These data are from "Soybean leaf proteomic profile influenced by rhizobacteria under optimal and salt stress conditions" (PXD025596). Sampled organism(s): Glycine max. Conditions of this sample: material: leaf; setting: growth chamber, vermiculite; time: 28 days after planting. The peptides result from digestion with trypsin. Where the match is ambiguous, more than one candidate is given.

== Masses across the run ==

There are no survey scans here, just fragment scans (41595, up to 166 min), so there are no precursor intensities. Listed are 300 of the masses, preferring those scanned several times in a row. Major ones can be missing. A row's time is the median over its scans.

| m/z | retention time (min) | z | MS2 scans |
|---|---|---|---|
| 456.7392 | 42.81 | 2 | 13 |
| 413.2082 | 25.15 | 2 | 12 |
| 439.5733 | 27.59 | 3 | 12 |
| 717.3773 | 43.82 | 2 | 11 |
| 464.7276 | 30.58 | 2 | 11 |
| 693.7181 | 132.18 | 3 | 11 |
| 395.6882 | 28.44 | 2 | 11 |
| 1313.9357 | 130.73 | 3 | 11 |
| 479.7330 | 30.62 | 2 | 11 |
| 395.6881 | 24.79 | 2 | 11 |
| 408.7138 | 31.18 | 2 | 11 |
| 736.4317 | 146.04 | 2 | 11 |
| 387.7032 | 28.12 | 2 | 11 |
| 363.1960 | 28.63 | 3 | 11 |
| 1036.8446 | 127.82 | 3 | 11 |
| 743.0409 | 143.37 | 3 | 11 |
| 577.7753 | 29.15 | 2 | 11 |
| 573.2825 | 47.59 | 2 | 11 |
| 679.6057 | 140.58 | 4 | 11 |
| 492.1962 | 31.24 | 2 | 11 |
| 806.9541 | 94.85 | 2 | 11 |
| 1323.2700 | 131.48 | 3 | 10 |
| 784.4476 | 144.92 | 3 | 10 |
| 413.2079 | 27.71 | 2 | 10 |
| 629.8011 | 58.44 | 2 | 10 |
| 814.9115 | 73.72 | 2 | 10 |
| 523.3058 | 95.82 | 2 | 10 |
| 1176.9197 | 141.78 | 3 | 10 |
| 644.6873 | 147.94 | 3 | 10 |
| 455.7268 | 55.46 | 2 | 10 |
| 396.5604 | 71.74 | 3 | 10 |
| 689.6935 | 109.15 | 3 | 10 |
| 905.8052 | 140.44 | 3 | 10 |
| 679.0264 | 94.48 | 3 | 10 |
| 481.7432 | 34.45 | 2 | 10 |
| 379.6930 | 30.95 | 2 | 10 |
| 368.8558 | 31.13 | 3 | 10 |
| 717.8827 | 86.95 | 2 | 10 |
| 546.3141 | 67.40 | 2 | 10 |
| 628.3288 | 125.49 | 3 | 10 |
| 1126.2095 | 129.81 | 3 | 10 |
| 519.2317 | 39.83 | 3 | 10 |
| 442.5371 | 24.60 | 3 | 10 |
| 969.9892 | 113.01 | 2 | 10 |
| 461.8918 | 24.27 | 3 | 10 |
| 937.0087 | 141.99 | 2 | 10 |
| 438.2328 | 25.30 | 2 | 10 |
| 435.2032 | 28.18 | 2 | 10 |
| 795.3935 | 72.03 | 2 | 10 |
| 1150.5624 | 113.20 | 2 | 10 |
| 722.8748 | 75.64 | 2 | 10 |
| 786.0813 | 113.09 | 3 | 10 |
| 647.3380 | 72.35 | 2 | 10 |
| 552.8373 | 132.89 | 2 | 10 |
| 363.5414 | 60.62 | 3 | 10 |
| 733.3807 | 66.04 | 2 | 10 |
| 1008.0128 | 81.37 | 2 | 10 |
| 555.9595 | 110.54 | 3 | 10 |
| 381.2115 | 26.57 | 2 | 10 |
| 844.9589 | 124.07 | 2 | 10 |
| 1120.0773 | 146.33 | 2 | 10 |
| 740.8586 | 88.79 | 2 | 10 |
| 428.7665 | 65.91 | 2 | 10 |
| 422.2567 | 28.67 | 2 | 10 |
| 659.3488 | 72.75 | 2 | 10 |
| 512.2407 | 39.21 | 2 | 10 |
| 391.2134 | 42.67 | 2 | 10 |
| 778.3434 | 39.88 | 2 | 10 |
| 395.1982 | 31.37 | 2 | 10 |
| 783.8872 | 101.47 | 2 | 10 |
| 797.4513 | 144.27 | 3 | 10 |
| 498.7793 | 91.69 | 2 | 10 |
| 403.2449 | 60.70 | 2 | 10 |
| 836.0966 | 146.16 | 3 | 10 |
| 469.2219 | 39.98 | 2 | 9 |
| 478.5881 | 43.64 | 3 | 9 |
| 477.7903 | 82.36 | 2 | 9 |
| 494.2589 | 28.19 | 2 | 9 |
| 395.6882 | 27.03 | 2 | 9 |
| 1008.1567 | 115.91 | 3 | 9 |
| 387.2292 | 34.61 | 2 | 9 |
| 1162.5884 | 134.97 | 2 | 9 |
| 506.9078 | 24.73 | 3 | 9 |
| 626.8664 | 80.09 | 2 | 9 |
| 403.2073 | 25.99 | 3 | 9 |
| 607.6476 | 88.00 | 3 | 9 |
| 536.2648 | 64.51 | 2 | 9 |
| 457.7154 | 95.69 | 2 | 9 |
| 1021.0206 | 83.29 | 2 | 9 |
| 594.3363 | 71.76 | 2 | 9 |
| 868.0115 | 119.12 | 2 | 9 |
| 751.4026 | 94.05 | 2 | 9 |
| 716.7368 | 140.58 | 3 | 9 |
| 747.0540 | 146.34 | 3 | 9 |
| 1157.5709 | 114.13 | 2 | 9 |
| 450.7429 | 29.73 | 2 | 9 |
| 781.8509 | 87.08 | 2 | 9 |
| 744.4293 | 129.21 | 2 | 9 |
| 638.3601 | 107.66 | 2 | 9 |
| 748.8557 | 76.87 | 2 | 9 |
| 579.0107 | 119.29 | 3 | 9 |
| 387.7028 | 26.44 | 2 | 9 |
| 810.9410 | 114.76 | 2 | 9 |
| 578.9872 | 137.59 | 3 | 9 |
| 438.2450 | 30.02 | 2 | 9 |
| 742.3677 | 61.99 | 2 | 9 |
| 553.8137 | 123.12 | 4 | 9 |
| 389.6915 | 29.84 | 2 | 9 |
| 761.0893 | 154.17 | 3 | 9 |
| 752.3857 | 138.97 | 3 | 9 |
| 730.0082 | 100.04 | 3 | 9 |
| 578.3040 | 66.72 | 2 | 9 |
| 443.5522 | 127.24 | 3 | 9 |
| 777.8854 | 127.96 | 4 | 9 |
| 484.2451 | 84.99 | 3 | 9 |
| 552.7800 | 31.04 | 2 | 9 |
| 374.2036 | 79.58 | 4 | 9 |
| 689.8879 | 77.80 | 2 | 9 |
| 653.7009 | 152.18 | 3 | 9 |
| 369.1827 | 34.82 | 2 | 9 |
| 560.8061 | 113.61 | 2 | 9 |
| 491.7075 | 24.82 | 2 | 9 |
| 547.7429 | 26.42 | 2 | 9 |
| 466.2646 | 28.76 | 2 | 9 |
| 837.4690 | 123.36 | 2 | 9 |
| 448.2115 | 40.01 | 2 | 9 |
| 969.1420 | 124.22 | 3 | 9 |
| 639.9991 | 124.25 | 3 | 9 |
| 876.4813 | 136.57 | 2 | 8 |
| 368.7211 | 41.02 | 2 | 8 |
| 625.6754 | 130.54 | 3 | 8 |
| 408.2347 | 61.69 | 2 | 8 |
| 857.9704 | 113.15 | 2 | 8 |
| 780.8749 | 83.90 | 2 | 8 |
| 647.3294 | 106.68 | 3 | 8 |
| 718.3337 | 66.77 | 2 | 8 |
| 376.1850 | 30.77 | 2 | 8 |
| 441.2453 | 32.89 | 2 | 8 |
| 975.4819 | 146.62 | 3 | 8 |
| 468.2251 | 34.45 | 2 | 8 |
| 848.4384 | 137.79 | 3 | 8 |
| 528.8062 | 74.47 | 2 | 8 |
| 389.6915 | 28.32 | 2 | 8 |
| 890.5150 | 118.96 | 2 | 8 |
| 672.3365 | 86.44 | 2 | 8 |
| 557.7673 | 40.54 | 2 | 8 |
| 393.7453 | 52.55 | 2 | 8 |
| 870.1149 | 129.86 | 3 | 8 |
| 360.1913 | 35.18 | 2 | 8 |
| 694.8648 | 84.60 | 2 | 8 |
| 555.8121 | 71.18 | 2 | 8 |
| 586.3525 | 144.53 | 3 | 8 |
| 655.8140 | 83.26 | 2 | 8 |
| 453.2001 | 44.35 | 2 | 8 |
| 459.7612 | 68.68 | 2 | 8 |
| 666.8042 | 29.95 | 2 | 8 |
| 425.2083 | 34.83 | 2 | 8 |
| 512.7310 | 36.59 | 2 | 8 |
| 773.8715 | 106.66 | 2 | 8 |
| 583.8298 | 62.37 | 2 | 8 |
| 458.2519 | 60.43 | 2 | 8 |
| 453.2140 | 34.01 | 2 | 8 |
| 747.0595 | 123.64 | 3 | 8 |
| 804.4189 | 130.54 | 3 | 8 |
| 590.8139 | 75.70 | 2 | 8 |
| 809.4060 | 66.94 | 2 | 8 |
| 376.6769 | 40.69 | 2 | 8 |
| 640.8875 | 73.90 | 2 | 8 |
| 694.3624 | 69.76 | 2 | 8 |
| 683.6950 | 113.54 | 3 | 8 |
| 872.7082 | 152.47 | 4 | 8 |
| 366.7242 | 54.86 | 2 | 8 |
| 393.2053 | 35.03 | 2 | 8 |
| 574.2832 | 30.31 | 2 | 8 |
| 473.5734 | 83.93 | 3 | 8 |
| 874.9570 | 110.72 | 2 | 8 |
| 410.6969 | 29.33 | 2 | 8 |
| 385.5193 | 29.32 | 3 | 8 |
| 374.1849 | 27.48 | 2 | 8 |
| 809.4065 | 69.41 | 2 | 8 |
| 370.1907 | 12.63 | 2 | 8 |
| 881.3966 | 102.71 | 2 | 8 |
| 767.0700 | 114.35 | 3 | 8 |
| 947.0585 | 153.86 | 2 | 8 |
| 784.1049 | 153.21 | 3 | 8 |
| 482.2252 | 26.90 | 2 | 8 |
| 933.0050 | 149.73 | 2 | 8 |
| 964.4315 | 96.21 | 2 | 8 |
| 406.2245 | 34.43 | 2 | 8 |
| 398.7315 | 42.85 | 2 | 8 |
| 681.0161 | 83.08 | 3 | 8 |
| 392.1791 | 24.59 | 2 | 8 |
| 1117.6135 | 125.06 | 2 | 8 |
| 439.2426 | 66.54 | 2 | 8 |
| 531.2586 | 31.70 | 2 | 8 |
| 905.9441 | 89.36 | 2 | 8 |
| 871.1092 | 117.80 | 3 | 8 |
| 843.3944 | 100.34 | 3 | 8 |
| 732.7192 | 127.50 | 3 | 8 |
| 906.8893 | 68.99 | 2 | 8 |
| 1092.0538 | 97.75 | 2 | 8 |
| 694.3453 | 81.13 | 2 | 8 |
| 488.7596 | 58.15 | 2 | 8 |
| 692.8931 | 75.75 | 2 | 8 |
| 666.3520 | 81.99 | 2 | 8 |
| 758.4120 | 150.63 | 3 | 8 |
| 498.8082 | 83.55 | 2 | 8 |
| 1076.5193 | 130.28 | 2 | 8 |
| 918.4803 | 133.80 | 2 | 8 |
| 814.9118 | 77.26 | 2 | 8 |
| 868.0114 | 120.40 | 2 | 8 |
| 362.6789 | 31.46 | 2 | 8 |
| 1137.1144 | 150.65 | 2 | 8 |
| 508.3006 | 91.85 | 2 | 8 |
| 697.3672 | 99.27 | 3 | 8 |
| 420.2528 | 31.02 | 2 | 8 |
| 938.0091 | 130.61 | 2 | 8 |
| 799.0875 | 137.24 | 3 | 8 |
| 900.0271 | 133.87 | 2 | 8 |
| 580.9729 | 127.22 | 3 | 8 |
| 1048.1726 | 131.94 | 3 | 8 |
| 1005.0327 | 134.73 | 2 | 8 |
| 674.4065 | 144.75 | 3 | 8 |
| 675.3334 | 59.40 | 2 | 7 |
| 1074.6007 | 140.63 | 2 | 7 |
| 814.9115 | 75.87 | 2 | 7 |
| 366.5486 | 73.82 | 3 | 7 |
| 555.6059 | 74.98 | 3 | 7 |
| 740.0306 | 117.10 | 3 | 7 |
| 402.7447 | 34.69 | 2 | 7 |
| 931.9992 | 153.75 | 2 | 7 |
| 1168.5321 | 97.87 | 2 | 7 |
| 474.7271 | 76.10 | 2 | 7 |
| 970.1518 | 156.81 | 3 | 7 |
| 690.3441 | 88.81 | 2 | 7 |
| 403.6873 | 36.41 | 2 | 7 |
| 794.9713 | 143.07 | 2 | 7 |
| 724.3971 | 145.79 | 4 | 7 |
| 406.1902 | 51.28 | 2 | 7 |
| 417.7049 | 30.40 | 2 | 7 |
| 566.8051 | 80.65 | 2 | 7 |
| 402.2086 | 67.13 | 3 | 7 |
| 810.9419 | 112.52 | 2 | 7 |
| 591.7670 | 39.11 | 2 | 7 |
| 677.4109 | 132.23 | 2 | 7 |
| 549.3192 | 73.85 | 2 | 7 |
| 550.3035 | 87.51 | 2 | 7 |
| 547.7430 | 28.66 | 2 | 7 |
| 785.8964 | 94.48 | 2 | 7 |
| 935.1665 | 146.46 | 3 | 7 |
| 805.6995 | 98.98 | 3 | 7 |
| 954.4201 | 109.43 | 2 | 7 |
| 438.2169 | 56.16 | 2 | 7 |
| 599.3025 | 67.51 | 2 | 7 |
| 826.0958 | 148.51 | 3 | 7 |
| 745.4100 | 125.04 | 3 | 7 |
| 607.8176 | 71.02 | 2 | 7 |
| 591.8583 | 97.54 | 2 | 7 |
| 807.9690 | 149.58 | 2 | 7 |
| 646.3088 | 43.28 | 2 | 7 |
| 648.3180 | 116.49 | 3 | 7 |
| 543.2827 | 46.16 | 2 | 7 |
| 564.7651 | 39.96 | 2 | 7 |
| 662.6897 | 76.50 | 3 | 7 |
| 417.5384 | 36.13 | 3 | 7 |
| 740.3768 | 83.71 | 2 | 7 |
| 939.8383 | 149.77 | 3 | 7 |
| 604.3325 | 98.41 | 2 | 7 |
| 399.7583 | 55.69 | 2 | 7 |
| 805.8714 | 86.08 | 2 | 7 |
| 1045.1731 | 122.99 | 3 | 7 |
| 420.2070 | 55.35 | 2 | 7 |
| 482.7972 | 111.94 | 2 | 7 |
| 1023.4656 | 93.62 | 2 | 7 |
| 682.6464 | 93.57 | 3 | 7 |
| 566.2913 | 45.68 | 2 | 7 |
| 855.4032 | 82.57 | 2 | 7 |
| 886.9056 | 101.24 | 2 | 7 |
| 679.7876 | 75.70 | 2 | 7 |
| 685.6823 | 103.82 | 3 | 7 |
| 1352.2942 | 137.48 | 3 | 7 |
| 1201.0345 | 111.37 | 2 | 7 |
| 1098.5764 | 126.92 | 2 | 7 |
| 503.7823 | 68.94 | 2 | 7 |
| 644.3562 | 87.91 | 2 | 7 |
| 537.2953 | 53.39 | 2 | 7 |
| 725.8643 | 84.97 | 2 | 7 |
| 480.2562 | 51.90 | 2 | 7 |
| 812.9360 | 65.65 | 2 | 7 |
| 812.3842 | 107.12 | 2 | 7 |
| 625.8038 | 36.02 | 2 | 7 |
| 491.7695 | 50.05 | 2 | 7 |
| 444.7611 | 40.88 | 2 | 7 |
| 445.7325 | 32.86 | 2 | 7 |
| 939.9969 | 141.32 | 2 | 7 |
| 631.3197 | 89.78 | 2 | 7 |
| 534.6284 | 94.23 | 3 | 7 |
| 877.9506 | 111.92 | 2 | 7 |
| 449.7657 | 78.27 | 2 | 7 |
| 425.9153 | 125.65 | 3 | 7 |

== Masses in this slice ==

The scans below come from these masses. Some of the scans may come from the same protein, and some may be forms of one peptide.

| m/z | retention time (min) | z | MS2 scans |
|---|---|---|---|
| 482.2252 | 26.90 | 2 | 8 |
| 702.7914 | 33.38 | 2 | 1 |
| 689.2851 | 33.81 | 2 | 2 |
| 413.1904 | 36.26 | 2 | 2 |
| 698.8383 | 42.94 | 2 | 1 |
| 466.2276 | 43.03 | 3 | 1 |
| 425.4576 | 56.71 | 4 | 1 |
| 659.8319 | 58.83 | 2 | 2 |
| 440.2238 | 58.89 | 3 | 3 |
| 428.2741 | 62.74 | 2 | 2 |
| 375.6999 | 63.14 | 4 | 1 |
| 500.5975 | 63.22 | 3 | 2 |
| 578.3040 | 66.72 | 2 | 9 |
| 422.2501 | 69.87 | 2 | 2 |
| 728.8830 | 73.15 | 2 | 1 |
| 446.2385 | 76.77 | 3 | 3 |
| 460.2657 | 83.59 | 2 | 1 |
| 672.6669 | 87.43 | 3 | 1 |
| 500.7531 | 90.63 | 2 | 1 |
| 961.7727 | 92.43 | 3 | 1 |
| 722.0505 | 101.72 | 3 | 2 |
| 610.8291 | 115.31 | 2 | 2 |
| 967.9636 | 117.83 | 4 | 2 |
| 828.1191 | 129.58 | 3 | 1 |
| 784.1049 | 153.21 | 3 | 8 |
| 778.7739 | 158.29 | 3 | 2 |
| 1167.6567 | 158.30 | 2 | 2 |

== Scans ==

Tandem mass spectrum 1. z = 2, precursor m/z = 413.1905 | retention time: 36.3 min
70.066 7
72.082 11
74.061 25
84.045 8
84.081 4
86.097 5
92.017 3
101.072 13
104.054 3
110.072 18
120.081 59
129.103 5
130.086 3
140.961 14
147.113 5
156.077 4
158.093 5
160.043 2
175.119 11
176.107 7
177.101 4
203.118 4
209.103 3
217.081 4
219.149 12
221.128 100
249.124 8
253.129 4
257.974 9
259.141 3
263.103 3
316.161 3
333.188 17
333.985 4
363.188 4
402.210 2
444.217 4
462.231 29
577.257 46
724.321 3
ID: TFDEGTR
Conf.: 0.99
Next best: none close
Source protein: 60S ribosomal protein L27 (LOC100817943, I1KRI7)
Fragment matches: 74.061: a1, 84.045: imm(E-18), 120.081: imm(F), 158.093: y1-17, 175.119: y1, 221.128: a2, 249.124: b2, 259.141: y2-17, 263.103: int. FD, 316.161: y3-17, 333.188: y3, 444.217: y4-18, 462.231: y4, 577.257: y5, 724.321: y6

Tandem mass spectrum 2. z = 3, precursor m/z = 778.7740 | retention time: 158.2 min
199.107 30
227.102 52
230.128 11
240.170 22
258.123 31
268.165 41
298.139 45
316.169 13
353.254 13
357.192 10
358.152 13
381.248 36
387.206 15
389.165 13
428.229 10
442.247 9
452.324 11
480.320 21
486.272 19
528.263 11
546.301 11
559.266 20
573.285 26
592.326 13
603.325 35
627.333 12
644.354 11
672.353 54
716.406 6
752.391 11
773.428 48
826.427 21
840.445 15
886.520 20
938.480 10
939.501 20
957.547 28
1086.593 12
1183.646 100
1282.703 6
ID: WAMLAVPGILVPEALGLGNWVK
Conf.: 0.99
Next best: none close
Source protein: Chlorophyll a-b binding protein, chloroplastic (LOC100800350, I1MNM3)
Fragment matches: 199.107: int. PE-28, 227.102: int. PE, 230.128: a2, 258.123: b2, 268.165: int. AVP, 298.139: int. PEA, 316.169: int. AML, 358.152: int. GNW, 381.248: int. LAVP, 387.206: int. AMLA, 389.165: b3, 480.320: int. PGILV, 546.301: y4, 573.285: b5, 592.326: y11(2+), 603.325: y5, 644.354: a6, 672.353: b6, 716.406: y6, 773.428: y7, 826.427: b8, 886.520: y8, 939.501: b9, 957.547: y9, 1086.593: y10, 1183.646: y11, 1282.703: y12

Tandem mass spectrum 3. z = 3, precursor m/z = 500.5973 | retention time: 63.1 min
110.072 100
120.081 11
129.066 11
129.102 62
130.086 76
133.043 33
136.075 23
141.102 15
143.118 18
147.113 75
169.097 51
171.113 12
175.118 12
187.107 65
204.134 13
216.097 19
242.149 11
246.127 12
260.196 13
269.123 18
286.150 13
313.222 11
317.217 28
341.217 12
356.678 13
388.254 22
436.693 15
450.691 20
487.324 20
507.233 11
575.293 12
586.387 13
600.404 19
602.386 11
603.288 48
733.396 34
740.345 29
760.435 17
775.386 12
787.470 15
ID: ERPYGHC(+57.02)LVAGIK
Conf.: 0.99
Next best: none close
Source protein: 60S ribosomal protein L27 (LOC100817943, I1KRI7)
Fragment matches: 110.072: imm(H), 129.066: int. AG, 129.102: y1-18, 130.086: y1-17, 133.043: imm(C(cam)), 136.075: imm(Y), 143.118: int. VA-28, 147.113: y1, 171.113: int. VA, 242.149: int. AGI, 260.196: y2, 269.123: b2-17, 286.150: b2, 317.217: y3, 341.217: int. LVAG, 388.254: y4, 450.691: b7(2+), 487.324: y5, 507.233: b8(2+), 575.293: a5, 600.404: y6, 603.288: b5, 740.345: b6, 760.435: y7

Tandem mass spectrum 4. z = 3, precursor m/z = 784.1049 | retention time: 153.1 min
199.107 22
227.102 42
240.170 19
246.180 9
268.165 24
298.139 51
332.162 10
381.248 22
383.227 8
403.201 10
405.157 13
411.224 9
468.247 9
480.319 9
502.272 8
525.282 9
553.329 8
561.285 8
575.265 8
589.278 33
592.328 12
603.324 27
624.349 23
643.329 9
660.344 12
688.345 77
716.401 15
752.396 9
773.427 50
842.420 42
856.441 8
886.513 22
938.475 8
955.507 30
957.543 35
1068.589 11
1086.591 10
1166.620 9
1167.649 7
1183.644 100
Against scan 2, this peptide measures about 15.99 Da heavier. The peaks in common include that scan's y5, y6, y7, y8, y9, y10, y11 and y11(2+). Moved by the same mass: that scan's b3 to 405.157, b5 to 589.278, b6 to 688.345, b8 to 842.420, b9 to 955.507.
ID: WAM(+15.99)LAVPGILVPEALGLGNWVK
Conf.: 0.99
Next best: none close
Source protein: Chlorophyll a-b binding protein, chloroplastic (LOC100800350, I1MNM3)
Fragment matches: 199.107: int. PE-28, 227.102: int. PE, 246.180: y2, 268.165: int. AVP, 298.139: int. PEA, 332.162: int. AM(+15.99)L, 381.248: int. LAVP, 403.201: int. AM(+15.99)LA, 405.157: b3, 411.224: int. PEAL, 468.247: int. PEALG, 480.319: int. PGILV, 525.282: b5-64, 561.285: a5, 589.278: b5, 592.328: y11(2+), 603.324: y5, 624.349: b6-64, 688.345: b6, 716.401: y6, 773.427: y7, 842.420: b8, 886.513: y8, 955.507: b9, 957.543: y9, 1068.589: b10, 1086.591: y10, 1166.620: y11-17, 1167.649: b11, 1183.644: y11

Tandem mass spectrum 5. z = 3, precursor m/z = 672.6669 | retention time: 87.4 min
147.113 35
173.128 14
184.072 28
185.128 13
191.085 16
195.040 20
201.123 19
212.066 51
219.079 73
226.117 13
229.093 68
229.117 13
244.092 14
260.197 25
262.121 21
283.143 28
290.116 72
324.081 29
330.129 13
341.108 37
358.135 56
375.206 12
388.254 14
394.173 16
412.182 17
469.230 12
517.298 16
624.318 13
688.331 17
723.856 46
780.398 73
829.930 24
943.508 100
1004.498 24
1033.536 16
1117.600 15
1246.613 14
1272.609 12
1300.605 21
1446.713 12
ID: NNEVLAEEISERDEGALK
Conf.: 0.99
Next best: none close
Source protein: Nucleosome assembly protein (LOC100818687, A0A0R0FHA5)
Fragment matches: 147.113: y1, 173.128: int. IS-28, 185.128: int. LA, 201.123: int. IS, 212.066: b2-17, 229.093: b2, 229.117: int. EV, 244.092: int. NE, 260.197: y2, 330.129: int. AEE, 341.108: b3-17, 358.135: b3, 388.254: y4, 517.298: y5, 688.331: y12(2+), 723.856: y13(2+), 780.398: y14(2+), 829.930: y15(2+), 1004.498: y9, 1246.613: y11, 1446.713: y13

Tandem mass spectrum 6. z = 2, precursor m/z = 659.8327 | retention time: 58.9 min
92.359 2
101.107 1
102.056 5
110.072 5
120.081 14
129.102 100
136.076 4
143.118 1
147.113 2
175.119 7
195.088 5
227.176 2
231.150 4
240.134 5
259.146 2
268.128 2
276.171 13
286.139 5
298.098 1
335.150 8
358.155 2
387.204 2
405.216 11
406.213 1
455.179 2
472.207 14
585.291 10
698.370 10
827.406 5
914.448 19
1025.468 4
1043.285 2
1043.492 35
ID: FKESELIHC(+57.02)R
Conf.: 0.99
Next best: none close
Source protein: Chlorophyll a-b binding protein, chloroplastic (LOC100800350, I1MNM3)
Fragment matches: 101.107: imm(K), 102.056: imm(E), 110.072: imm(H), 120.081: imm(F), 175.119: y1, 227.176: int. LI, 259.146: b2-17, 276.171: b2, 298.098: int. HC(+57.02), 335.150: y2, 387.204: b3-18, 405.216: b3, 455.179: y3-17, 472.207: y3, 585.291: y4, 698.370: y5, 827.406: y6, 914.448: y7, 1025.468: y8-18, 1043.492: y8

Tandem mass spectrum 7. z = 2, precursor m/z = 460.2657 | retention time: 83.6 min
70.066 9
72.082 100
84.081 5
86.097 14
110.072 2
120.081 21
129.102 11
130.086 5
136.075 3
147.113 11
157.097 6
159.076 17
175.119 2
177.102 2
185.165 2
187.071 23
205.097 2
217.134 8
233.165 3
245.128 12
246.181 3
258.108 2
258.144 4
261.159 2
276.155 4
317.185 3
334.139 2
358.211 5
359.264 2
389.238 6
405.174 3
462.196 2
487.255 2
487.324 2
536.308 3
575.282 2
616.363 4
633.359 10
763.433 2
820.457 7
ID: VGFEQLVK
Conf.: 0.99
Next best: none close
Source protein: GDP-mannose 4,6-dehydratase (LOC100777692, I1J8M6)
Fragment matches: 72.082: imm(V), 84.081: imm(K-17), 86.097: imm(L/I), 120.081: imm(F), 129.102: a2, 130.086: y1-17, 147.113: y1, 157.097: b2, 177.102: int. GF-28, 205.097: int. GF, 246.181: y2, 258.108: int. EQ, 334.139: int. GFE, 359.264: y3, 405.174: int. FEQ, 462.196: int. GFEQ, 487.324: y4, 616.363: y5, 763.433: y6, 820.457: y7

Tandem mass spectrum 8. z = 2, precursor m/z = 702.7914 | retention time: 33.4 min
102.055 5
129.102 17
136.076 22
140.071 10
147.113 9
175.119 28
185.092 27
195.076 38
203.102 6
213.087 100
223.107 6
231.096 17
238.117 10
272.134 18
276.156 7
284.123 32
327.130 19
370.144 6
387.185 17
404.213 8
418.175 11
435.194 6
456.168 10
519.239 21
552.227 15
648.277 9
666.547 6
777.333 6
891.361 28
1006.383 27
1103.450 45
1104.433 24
ID: ETAPDNEEDQEK
Conf.: 0.99
Next best: none close
Source protein: Nucleosome assembly protein (LOC100818687, A0A0R0FHA5)
Fragment matches: 102.055: a1, 129.102: y1-18, 147.113: y1, 203.102: a2, 213.087: b2-18, 231.096: b2, 276.156: y2, 284.123: b3-18, 327.130: int. PDN, 387.185: y3-17, 404.213: y3, 456.168: int. PDNE, 519.239: y4, 552.227: y9(2+), 648.277: y5, 777.333: y6, 891.361: y7, 1006.383: y8, 1103.450: y9

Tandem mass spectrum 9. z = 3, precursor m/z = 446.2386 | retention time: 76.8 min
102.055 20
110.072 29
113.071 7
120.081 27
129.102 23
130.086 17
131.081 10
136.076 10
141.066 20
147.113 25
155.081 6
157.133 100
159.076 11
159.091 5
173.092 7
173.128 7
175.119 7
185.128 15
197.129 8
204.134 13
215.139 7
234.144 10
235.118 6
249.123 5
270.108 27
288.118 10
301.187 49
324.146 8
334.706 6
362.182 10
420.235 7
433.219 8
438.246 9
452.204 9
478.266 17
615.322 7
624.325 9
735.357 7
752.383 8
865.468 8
ID: AIGTEIQWHPGK
Conf.: 0.99
Next best: none close
Source protein: Nucleosome assembly protein (LOC100818687, A0A0R0FHA5)
Fragment matches: 102.055: imm(E), 110.072: imm(H), 129.102: y1-18, 130.086: y1-17, 131.081: int. GT-28, 141.066: int. GT-18, 147.113: y1, 155.081: int. PG, 157.133: a2, 159.076: int. GT, 159.091: imm(W), 185.128: b2, 204.134: y2, 235.118: int. HP, 270.108: int. GTE-18, 288.118: int. GTE, 301.187: y3, 324.146: int. WH, 420.235: y4-18, 438.246: y4, 452.204: int. QWH, 624.325: y5, 735.357: y6-17, 752.383: y6, 865.468: y7

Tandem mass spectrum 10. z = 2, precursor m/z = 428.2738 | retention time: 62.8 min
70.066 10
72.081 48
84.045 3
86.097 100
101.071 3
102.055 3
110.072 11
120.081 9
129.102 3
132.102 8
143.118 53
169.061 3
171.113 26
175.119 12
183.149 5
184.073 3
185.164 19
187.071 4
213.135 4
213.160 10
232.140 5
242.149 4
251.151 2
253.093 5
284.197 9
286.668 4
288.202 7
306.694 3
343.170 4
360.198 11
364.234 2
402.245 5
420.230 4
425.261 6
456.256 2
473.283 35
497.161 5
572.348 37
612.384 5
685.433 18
ID: AVIVLQGR
Conf.: 0.99
Next best: none close
Source protein: 60S ribosomal protein L27 (LOC100817943, I1KRI7)
Fragment matches: 72.081: imm(V), 84.045: imm(Q-17), 86.097: imm(L/I), 101.071: imm(Q), 143.118: a2, 171.113: b2, 175.119: y1, 185.164: int. VI-28, 213.160: int. VI, 232.140: y2, 242.149: int. LQ, 284.197: b3, 343.170: y3-17, 360.198: y3, 456.256: y4-17, 473.283: y4, 572.348: y5, 685.433: y6

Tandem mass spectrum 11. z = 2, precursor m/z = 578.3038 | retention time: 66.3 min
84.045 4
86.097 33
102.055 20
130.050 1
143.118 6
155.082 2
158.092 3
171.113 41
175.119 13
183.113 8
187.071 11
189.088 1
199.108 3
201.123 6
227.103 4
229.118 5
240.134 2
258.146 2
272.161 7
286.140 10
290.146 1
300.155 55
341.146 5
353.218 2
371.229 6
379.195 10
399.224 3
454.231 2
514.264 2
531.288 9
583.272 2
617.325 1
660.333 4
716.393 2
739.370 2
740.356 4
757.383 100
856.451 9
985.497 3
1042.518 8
ID: LGEVPENLER
Conf.: 0.99
Next best: none close
Source protein: Chlorophyll a-b binding protein, chloroplastic (LOC100800350, I1MNM3)
Fragment matches: 84.045: imm(E-18), 86.097: imm(L/I), 102.055: imm(E), 143.118: a2, 158.092: y1-17, 171.113: b2, 175.119: y1, 187.071: int. GE, 199.108: int. PE-28, 201.123: int. EV-28, 227.103: int. PE, 229.118: int. EV, 272.161: a3, 286.140: int. GEV, 300.155: b3, 341.146: int. PEN, 371.229: a4, 379.195: y6(2+), 399.224: b4, 454.231: int. PENL, 514.264: y4-17, 531.288: y4, 583.272: int. PENLE, 660.333: y5, 740.356: y6-17, 757.383: y6, 856.451: y7, 985.497: y8, 1042.518: y9

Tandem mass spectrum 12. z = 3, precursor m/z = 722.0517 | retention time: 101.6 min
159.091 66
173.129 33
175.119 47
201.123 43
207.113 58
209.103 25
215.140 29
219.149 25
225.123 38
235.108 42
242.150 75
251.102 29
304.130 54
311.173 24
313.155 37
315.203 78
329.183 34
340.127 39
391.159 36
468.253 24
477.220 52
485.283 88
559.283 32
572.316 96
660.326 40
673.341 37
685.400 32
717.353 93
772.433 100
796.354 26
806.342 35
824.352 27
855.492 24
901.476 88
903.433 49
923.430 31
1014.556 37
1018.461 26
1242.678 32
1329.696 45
ID: IQSLAGQHSDILESLSPNVR
Conf.: 0.99
Next best: none close
Source protein: Nucleosome assembly protein (LOC100818687, A0A0R0FHA5)
Fragment matches: 173.129: int. SL-28, 175.119: y1, 201.123: int. SL, 225.123: b2-17, 242.150: b2, 311.173: b3-18, 329.183: b3, 340.127: int. HSD, 468.253: y4-17, 485.283: y4, 572.316: y5, 685.400: y6, 772.433: y7, 901.476: y8, 1014.556: y9, 1242.678: y11, 1329.696: y12
Another precursor seems to contribute: AHPGNPVISEFDWGTGETPR, 3+, precursor 723.01. Ions: 209.103: b2, 477.220: b5, 559.283: y5, 673.341: b7, 717.353: y7, 903.433: y8, 1018.461: y9

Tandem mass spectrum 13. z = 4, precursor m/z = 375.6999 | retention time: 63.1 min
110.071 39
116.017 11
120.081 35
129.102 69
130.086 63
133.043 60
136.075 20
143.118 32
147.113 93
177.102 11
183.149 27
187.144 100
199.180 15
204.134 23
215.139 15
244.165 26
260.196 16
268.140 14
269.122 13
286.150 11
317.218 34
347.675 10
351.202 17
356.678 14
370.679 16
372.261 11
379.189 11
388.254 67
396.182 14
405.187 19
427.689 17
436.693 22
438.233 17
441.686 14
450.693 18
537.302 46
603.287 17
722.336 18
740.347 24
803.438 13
Same neutral mass as scan 3, in a different charge state and at about the same time. The peaks in common include scan 3's b2, b5, b6, b7(2+), y1, y2, y3 and y4.
ID: ERPYGHC(+57.02)LVAGIK
Conf.: 0.99
Next best: none close
Source protein: 60S ribosomal protein L27 (LOC100817943, I1KRI7)
Fragment matches: 110.071: imm(H), 129.102: y1-18, 130.086: y1-17, 133.043: imm(C(cam)), 136.075: imm(Y), 147.113: y1, 244.165: y5(2+), 260.196: y2, 268.140: b2-18, 269.122: b2-17, 286.150: b2, 317.218: y3, 370.679: b6(2+), 388.254: y4, 441.686: b7-18(2+), 450.693: b7(2+), 603.287: b5, 722.336: b6-18, 740.347: b6

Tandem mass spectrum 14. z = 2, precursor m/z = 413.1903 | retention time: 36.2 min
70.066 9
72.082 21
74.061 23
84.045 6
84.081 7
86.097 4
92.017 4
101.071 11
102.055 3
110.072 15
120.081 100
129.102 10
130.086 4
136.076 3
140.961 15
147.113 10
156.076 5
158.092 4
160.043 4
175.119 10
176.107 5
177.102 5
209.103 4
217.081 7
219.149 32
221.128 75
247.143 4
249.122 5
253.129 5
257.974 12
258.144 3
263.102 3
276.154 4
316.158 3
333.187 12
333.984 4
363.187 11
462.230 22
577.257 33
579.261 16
The same precursor as scan 1 and at about the same time. Recurring here: scan 1's b2, y1, y3, y4 and y5.
ID: TFDEGTR
Conf.: 0.99
Next best: none close
Source protein: 60S ribosomal protein L27 (LOC100817943, I1KRI7)
Fragment matches: 74.061: a1, 84.045: imm(E-18), 102.055: imm(E), 120.081: imm(F), 158.092: y1-17, 175.119: y1, 221.128: a2, 249.122: b2, 263.102: int. FD, 316.158: y3-17, 333.187: y3, 462.230: y4, 577.257: y5

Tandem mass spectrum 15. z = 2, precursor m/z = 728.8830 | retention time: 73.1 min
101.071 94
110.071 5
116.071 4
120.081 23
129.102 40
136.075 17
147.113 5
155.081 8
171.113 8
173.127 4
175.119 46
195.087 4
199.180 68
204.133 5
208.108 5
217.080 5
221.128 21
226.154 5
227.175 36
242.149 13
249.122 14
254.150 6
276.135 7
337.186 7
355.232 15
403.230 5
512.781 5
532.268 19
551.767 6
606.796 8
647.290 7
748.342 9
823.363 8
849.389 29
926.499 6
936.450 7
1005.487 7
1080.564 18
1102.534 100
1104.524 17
ID: IIQPGVTTDEIDR
Conf.: 0.99
Next best: none close
Source protein: Methionine aminopeptidase (LOC100813779, K7KCI9)
Fragment matches: 101.071: imm(Q), 155.081: int. PG, 175.119: y1, 199.180: a2, 217.080: int. TD, 227.175: b2, 242.149: int. IQ, 254.150: int. PGV, 355.232: b3, 403.230: y3, 532.268: y4, 551.767: y10(2+), 606.796: y11-18(2+), 647.290: y5, 748.342: y6, 849.389: y7, 1005.487: y9, 1102.534: y10

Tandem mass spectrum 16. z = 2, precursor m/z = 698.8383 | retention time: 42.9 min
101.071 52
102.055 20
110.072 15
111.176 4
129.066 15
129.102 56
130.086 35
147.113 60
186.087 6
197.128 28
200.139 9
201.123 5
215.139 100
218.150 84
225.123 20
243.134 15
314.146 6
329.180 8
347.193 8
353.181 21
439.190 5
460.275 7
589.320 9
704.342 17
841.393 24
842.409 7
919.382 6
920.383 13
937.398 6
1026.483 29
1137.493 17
ID: EIQGQHDELEAK
Conf.: 0.99
Next best: none close
Source protein: Nucleosome assembly protein (LOC100818687, A0A0R0FHA5)
Fragment matches: 101.071: imm(Q), 102.055: a1, 110.072: imm(H), 129.102: y1-18, 130.086: y1-17, 147.113: y1, 186.087: int. QG, 200.139: y2-18, 201.123: y2-17, 215.139: a2, 218.150: y2, 225.123: b2-18, 243.134: b2, 314.146: int. QGQ, 329.180: y3-18, 347.193: y3, 353.181: b3-18, 460.275: y4, 589.320: y5, 704.342: y6, 919.382: b8-18, 937.398: b8, 1026.483: y9

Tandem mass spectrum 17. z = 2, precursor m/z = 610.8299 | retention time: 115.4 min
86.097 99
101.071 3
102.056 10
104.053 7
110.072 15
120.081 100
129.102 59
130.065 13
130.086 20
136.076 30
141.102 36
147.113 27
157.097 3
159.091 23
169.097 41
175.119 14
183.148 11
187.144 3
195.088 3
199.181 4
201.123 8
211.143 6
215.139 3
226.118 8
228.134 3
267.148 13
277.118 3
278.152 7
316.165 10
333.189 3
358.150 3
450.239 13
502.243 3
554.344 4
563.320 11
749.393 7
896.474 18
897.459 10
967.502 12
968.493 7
ID: GVPAFWLTAMK
Conf.: 0.99
Next best: none close
Source protein: Nucleosome assembly protein (LOC100818687, A0A0R0FHA5)
Fragment matches: 86.097: imm(L/I), 104.053: imm(M), 120.081: imm(F), 129.102: a2, 130.086: y1-17, 141.102: int. PA-28, 147.113: y1, 157.097: b2, 159.091: imm(W), 169.097: int. PA, 187.144: int. LT-28, 215.139: int. LT, 278.152: y2, 316.165: int. PAF, 450.239: y4, 502.243: int. PAFW, 563.320: y5, 749.393: y6, 896.474: y7, 967.502: y8

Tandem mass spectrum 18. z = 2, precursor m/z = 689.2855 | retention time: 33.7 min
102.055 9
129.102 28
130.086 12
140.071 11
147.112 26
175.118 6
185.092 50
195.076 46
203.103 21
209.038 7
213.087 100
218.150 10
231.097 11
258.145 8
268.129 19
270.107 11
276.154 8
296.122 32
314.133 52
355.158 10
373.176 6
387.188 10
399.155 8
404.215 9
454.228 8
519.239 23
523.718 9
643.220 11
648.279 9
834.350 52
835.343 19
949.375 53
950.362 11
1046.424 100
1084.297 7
ID: ETTPDGEEDQEK
Conf.: 0.99
Next best: none close
Source protein: a variant or close relative of Nucleosome assembly protein (LOC100818687, A0A0R0FHA5)
Fragment matches: 102.055: a1, 129.102: y1-18, 130.086: y1-17, 147.112: y1, 203.103: a2, 213.087: b2-18, 231.097: b2, 258.145: y2-18, 270.107: int. PDG, 276.154: y2, 314.133: b3-18, 387.188: y3-17, 404.215: y3, 519.239: y4, 523.718: y9(2+), 643.220: int. PDGEED, 648.279: y5, 834.350: y7, 949.375: y8, 1046.424: y9

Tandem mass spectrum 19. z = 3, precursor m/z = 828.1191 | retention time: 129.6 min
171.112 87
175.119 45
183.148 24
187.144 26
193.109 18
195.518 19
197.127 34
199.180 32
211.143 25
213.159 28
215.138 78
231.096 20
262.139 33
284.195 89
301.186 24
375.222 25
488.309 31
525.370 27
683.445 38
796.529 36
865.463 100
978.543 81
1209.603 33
ID: KVALITGITGQDGSYLTEFLLDK
Conf.: 0.90
Next best: none close
Source protein: GDP-mannose 4,6-dehydratase (LOC100777692, I1J8M6)
Fragment matches: 171.112: int. VA, 187.144: int. IT-28, 197.127: int. IT-18, 211.143: b2-17, 215.138: int. IT, 231.096: int. TE, 262.139: y2, 284.195: int. VAL, 375.222: y3, 488.309: y4, 525.370: b5, 683.445: b7, 796.529: b8, 865.463: y7, 978.543: y8

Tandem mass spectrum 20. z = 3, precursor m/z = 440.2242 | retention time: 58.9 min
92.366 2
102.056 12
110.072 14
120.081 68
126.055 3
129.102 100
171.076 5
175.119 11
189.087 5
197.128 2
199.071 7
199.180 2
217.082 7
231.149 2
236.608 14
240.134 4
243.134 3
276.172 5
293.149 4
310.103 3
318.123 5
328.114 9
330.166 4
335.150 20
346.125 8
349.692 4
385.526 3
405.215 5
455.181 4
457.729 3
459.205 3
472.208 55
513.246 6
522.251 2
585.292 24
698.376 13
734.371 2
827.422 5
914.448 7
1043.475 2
The same neutral mass as scan 6, in a different charge state and at about the same time. Shared peaks include scan 6's b3, y1, y2, y3, y4, y5, y6 and y7.
ID: FKESELIHC(+57.02)R
Conf.: 0.98
Next best: none close
Source protein: Chlorophyll a-b binding protein, chloroplastic (LOC100800350, I1MNM3)
Fragment matches: 102.056: imm(E), 110.072: imm(H), 120.081: imm(F), 175.119: y1, 189.087: int. ES-28, 199.071: int. ES-18, 217.082: int. ES, 236.608: y3(2+), 243.134: int. EL, 276.172: b2, 293.149: y4(2+), 318.123: y2-17, 328.114: int. ESE-18, 330.166: int. SEL, 335.150: y2, 346.125: int. ESE, 349.692: y5(2+), 405.215: b3, 455.181: y3-17, 457.729: y7(2+), 459.205: int. ESEL, 472.208: y3, 513.246: y8-18(2+), 522.251: y8(2+), 585.292: y4, 698.376: y5, 734.371: b6, 827.422: y6, 914.448: y7

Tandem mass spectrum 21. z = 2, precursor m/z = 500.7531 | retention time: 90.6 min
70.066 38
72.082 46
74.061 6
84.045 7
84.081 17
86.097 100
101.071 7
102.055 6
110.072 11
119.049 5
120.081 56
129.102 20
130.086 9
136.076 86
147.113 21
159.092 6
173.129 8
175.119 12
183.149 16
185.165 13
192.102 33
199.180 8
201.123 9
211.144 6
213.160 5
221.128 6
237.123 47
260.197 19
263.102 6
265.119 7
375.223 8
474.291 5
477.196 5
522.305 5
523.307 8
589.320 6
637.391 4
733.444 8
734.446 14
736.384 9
ID: YTFDVDLK
Conf.: 0.99
Next best: none close
Source protein: 60S ribosomal protein L27 (LOC100817943, I1KRI7)
Fragment matches: 72.082: imm(V), 74.061: imm(T), 84.081: imm(K-17), 86.097: imm(L/I), 120.081: imm(F), 129.102: y1-18, 130.086: y1-17, 136.076: imm(Y), 147.113: y1, 237.123: a2, 260.197: y2, 263.102: int. FD, 265.119: b2, 375.223: y3, 474.291: y4, 477.196: int. FDVD, 589.320: y5, 736.384: y6

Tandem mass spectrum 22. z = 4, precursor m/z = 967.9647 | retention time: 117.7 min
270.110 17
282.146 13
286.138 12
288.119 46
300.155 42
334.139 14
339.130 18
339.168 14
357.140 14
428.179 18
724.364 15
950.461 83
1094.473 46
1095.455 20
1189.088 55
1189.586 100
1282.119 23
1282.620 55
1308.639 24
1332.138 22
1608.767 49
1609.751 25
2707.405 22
ID: VSAESASEFGELVADPTTNELLHYTEKPETFVSDR
Conf.: 0.60
Next best: none close
Source protein: Uncharacterized protein (LOC100817201, K7KVU9), if the peptide is right
Fragment matches: 270.110: int. SAE-18, 282.146: int. GEL-18, 286.138: int. VAD, 288.119: int. SAE, 300.155: int. GEL, 334.139: int. EFG, 724.364: y6, 950.461: y8, 1094.473: b11, 1189.088: y20(2+), 1189.586: y10-18, 1282.119: y22(2+), 1282.620: y22(2+) 13C, 1308.639: y11, 1608.767: y13

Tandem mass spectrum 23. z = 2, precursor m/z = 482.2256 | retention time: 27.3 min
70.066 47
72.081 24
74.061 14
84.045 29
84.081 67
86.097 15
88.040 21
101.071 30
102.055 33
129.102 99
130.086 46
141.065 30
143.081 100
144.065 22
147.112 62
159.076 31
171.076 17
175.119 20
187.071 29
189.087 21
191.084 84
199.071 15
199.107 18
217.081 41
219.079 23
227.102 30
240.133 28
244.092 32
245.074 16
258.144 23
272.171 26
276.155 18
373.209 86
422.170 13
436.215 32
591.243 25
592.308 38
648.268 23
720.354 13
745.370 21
ID: SMEKDPEK
Conf.: 0.99
Next best: none close
Source protein: Chlorophyll a-b binding protein, chloroplastic (LOC100800350, I1MNM3)
Fragment matches: 70.066: imm(P), 84.045: imm(E-18), 84.081: imm(K-17), 88.040: imm(D), 102.055: imm(E), 129.102: y1-18, 130.086: y1-17, 147.112: y1, 191.084: a2, 219.079: b2, 258.144: y2-18, 276.155: y2, 373.209: y3, 591.243: b5, 745.370: y6

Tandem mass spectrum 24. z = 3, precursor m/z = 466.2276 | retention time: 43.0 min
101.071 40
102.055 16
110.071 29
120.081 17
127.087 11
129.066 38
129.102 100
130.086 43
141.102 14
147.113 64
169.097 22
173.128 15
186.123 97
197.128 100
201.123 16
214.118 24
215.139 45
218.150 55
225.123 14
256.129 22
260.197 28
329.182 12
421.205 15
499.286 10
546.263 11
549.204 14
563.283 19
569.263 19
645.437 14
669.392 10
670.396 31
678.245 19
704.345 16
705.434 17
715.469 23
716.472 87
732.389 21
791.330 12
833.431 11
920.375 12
The same neutral mass as scan 16, in a different charge state and at about the same time. Recurring here: scan 16's y1, y2 and y6.
ID: EIQGQHDELEAK
Conf.: 0.90
Next best: none close
Source protein: Nucleosome assembly protein (LOC100818687, A0A0R0FHA5)
Fragment matches: 101.071: imm(Q), 102.055: a1, 110.071: imm(H), 129.102: y1-18, 130.086: y1-17, 147.113: y1, 201.123: y2-17, 215.139: a2, 218.150: y2, 225.123: b2-18, 329.182: y3-18, 421.205: y7(2+), 569.263: y10-17(2+), 704.345: y6, 791.330: b7-17, 920.375: b8-17

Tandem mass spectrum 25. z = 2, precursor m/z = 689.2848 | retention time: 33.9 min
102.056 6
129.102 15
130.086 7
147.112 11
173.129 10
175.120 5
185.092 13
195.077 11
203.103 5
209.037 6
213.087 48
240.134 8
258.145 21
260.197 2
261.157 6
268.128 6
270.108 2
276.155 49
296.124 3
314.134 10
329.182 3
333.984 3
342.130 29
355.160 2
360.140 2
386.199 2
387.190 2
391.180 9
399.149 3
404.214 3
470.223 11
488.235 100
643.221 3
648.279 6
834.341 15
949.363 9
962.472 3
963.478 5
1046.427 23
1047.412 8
Same precursor as scan 18 and at about the same time. Recurring here: that scan's y1, y2, y3, y5, y7, y8 and y9.
ID: ETTPDGEEDQEK
Conf.: 0.99
Next best: none close
Source protein: a variant or close relative of Nucleosome assembly protein (LOC100818687, A0A0R0FHA5)
Fragment matches: 102.056: a1, 129.102: y1-18, 130.086: y1-17, 147.112: y1, 203.103: a2, 213.087: b2-18, 258.145: y2-18, 270.108: int. PDG, 276.155: y2, 314.134: b3-18, 386.199: y3-18, 387.190: y3-17, 399.149: int. PDGE, 404.214: y3, 643.221: int. PDGEED, 648.279: y5, 834.341: y7, 949.363: y8, 1046.427: y9

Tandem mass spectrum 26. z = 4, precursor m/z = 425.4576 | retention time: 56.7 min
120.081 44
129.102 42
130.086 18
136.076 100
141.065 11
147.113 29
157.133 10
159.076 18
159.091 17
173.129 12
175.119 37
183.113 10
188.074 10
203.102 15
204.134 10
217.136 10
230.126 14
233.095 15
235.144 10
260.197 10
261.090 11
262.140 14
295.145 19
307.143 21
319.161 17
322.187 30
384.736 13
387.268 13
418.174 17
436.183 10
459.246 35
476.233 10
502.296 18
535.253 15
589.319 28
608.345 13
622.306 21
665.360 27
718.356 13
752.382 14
ID: EDRPHGSAGGLYHFR
Conf.: 0.90
Next best: none close
Source protein: Uncharacterized protein (LOC100817201, K7KVU9)
Fragment matches: 120.081: imm(F), 136.076: imm(Y), 175.119: y1, 230.126: y3(2+), 322.187: y2, 459.246: y3, 622.306: y4

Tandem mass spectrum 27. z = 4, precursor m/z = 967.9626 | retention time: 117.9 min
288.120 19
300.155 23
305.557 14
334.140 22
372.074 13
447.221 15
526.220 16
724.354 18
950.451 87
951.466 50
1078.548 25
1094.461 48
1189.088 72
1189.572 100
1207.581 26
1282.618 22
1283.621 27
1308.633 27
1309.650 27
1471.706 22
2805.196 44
ID: VSAESASEFGELVADPTTNELLHYTEKPETFVSDR
Conf.: 0.60
Next best: none close
Source protein: Uncharacterized protein (LOC100817201, K7KVU9), if the peptide is right
Fragment matches: 288.120: int. SAE, 300.155: int. GEL, 334.140: int. EFG, 447.221: int. FGEL, 724.354: y6, 950.451: y8, 1078.548: y9, 1094.461: b11, 1189.088: y20(2+), 1189.572: y10-18, 1207.581: y10, 1308.633: y11, 1471.706: y12

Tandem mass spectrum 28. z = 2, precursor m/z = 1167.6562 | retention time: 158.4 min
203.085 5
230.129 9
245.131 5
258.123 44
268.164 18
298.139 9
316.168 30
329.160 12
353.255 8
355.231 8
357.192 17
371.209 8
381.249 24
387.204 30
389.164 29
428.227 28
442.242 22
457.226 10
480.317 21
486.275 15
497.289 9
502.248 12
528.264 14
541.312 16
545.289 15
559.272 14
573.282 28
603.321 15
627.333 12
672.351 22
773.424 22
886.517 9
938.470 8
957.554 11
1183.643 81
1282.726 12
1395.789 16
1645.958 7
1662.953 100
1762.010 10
The same neutral mass as scan 2, at another charge and at about the same time. The peaks in common include scan 2's b5, b6, y5, y7, y8, y9, y11 and y12.
ID: WAMLAVPGILVPEALGLGNWVK
Conf.: 0.99
Next best: none close
Source protein: Chlorophyll a-b binding protein, chloroplastic (LOC100800350, I1MNM3)
Fragment matches: 203.085: int. AM, 230.129: a2, 245.131: int. ML, 258.123: b2, 268.164: int. AVP, 298.139: int. PEA, 316.168: int. AML, 355.231: int. ALGL, 381.249: int. LAVP, 387.204: int. AMLA, 389.164: b3, 480.317: int. PGILV, 502.248: b4, 545.289: a5, 573.282: b5, 603.321: y5, 672.351: b6, 773.424: y7, 886.517: y8, 957.554: y9, 1183.643: y11, 1282.726: y12, 1395.789: y13, 1645.958: y16-17, 1662.953: y16, 1762.010: y17

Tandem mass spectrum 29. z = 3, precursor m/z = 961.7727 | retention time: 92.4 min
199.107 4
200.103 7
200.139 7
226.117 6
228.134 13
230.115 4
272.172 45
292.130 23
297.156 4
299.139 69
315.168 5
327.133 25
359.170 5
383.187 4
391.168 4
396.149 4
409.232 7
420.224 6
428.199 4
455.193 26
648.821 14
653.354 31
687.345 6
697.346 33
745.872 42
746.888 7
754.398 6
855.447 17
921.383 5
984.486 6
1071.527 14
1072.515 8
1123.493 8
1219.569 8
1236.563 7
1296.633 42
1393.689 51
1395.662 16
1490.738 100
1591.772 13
ID: YYQAGSSEMFGATPPPQSETTPFHPR
Conf.: 0.99
Next best: none close
Source protein: GDP-mannose 4,6-dehydratase (LOC100777692, I1J8M6)
Fragment matches: 199.107: int. TP, 200.103: int. QA, 226.117: int. PQ, 230.115: int. GAT, 272.172: y2, 292.130: int. YQ, 299.139: a2, 327.133: b2, 409.232: y3, 420.224: int. PPPQ, 455.193: b3, 648.821: y11(2+), 653.354: y5, 697.346: y12(2+), 745.872: y13(2+), 754.398: y6, 855.447: y7, 984.486: y8, 1071.527: y9, 1296.633: y11, 1393.689: y12, 1490.738: y13, 1591.772: y14

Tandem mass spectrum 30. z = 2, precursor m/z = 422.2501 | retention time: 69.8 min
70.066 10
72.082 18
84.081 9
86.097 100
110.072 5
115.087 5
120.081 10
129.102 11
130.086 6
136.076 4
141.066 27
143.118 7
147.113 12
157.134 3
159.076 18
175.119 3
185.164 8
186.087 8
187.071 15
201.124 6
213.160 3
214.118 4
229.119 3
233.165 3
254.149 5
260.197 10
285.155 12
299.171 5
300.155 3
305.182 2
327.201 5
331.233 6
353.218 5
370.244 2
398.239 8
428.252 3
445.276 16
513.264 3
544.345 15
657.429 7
ID: ADLVNALK
Conf.: 0.99
Next best: none close
Source protein: Nucleosome assembly protein (LOC100818687, A0A0R0FHA5)
Fragment matches: 72.082: imm(V), 84.081: imm(K-17), 86.097: imm(L/I), 129.102: y1-18, 130.086: y1-17, 147.113: y1, 159.076: a2, 185.164: int. LV-28, 186.087: int. NA, 187.071: b2, 201.124: int. DL-28, 213.160: int. LV, 214.118: int. VN, 229.119: int. DL, 260.197: y2, 285.155: int. VNA, 299.171: int. NAL, 300.155: b3, 327.201: int. LVN, 331.233: y3, 398.239: int. LVNA, 428.252: y4-17, 445.276: y4, 513.264: b5, 544.345: y5, 657.429: y6

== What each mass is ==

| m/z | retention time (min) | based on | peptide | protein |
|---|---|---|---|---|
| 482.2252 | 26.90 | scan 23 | SMEKDPEK | Chlorophyll a-b binding protein, chloroplastic (I1MNM3) |
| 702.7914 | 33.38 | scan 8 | ETAPDNEEDQEK | Nucleosome assembly protein (A0A0R0FHA5) |
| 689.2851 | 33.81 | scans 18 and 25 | ETTPDGEEDQEK | a variant or close relative of Nucleosome assembly protein (A0A0R0FHA5) |
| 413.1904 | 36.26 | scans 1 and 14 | TFDEGTR | 60S ribosomal protein L27 (I1KRI7) |
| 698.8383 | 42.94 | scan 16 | EIQGQHDELEAK | Nucleosome assembly protein (A0A0R0FHA5) |
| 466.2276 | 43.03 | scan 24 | EIQGQHDELEAK | Nucleosome assembly protein (A0A0R0FHA5) |
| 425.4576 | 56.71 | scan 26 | EDRPHGSAGGLYHFR | Uncharacterized protein (K7KVU9) |
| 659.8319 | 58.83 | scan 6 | FKESELIHC(+57.02)R | Chlorophyll a-b binding protein, chloroplastic (I1MNM3) |
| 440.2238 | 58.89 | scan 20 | FKESELIHC(+57.02)R | Chlorophyll a-b binding protein, chloroplastic (I1MNM3) |
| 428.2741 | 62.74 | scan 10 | AVIVLQGR | 60S ribosomal protein L27 (I1KRI7) |
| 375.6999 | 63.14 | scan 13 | ERPYGHC(+57.02)LVAGIK | 60S ribosomal protein L27 (I1KRI7) |
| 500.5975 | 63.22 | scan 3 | ERPYGHC(+57.02)LVAGIK | 60S ribosomal protein L27 (I1KRI7) |
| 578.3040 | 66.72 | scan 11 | LGEVPENLER | Chlorophyll a-b binding protein, chloroplastic (I1MNM3) |
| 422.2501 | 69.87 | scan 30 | ADLVNALK | Nucleosome assembly protein (A0A0R0FHA5) |
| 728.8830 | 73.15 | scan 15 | IIQPGVTTDEIDR | Methionine aminopeptidase (K7KCI9) |
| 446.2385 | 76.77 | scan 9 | AIGTEIQWHPGK | Nucleosome assembly protein (A0A0R0FHA5) |
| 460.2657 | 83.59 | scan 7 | VGFEQLVK | GDP-mannose 4,6-dehydratase (I1J8M6) |
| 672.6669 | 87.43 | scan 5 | NNEVLAEEISERDEGALK | Nucleosome assembly protein (A0A0R0FHA5) |
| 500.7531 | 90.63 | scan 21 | YTFDVDLK | 60S ribosomal protein L27 (I1KRI7) |
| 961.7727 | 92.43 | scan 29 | YYQAGSSEMFGATPPPQSETTPFHPR | GDP-mannose 4,6-dehydratase (I1J8M6) |
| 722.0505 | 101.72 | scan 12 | IQSLAGQHSDILESLSPNVR | Nucleosome assembly protein (A0A0R0FHA5) |
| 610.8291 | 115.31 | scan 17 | GVPAFWLTAMK | Nucleosome assembly protein (A0A0R0FHA5) |
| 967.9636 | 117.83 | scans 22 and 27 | VSAESASEFGELVADPTTNELLHYTEKPETFVSDR (uncertain) | Uncharacterized protein (K7KVU9), if the peptide is right |
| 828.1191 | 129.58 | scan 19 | KVALITGITGQDGSYLTEFLLDK | GDP-mannose 4,6-dehydratase (I1J8M6) |
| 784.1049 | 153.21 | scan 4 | WAM(+15.99)LAVPGILVPEALGLGNWVK | Chlorophyll a-b binding protein, chloroplastic (I1MNM3) |
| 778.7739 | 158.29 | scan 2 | WAMLAVPGILVPEALGLGNWVK | Chlorophyll a-b binding protein, chloroplastic (I1MNM3) |
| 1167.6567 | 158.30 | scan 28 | WAMLAVPGILVPEALGLGNWVK | Chlorophyll a-b binding protein, chloroplastic (I1MNM3) |

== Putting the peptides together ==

- Scans 1, 3, 10, 13, 14 and 21: 4 peptides of 60S ribosomal protein L27 (LOC100817943, I1KRI7). These scans cover residues 10-17, 28-47 and 85-92 of its 135 residues.
- Scans 2, 4, 6, 11, 20, 23 and 28: 4 peptides of Chlorophyll a-b binding protein, chloroplastic (LOC100800350, I1MNM3). These scans cover residues 75-116 and 159-166 of its 246 residues.
- Scans 5, 8, 9, 12, 16, 17, 18, 24, 25 and 30: 8 peptides of Nucleosome assembly protein (LOC100818687, A0A0R0FHA5) or of its close relatives.
- Scans 7, 19 and 29: 3 peptides of GDP-mannose 4,6-dehydratase (LOC100777692, I1J8M6). These scans cover residues 20-42, 149-174 and 330-337 of its 365 residues.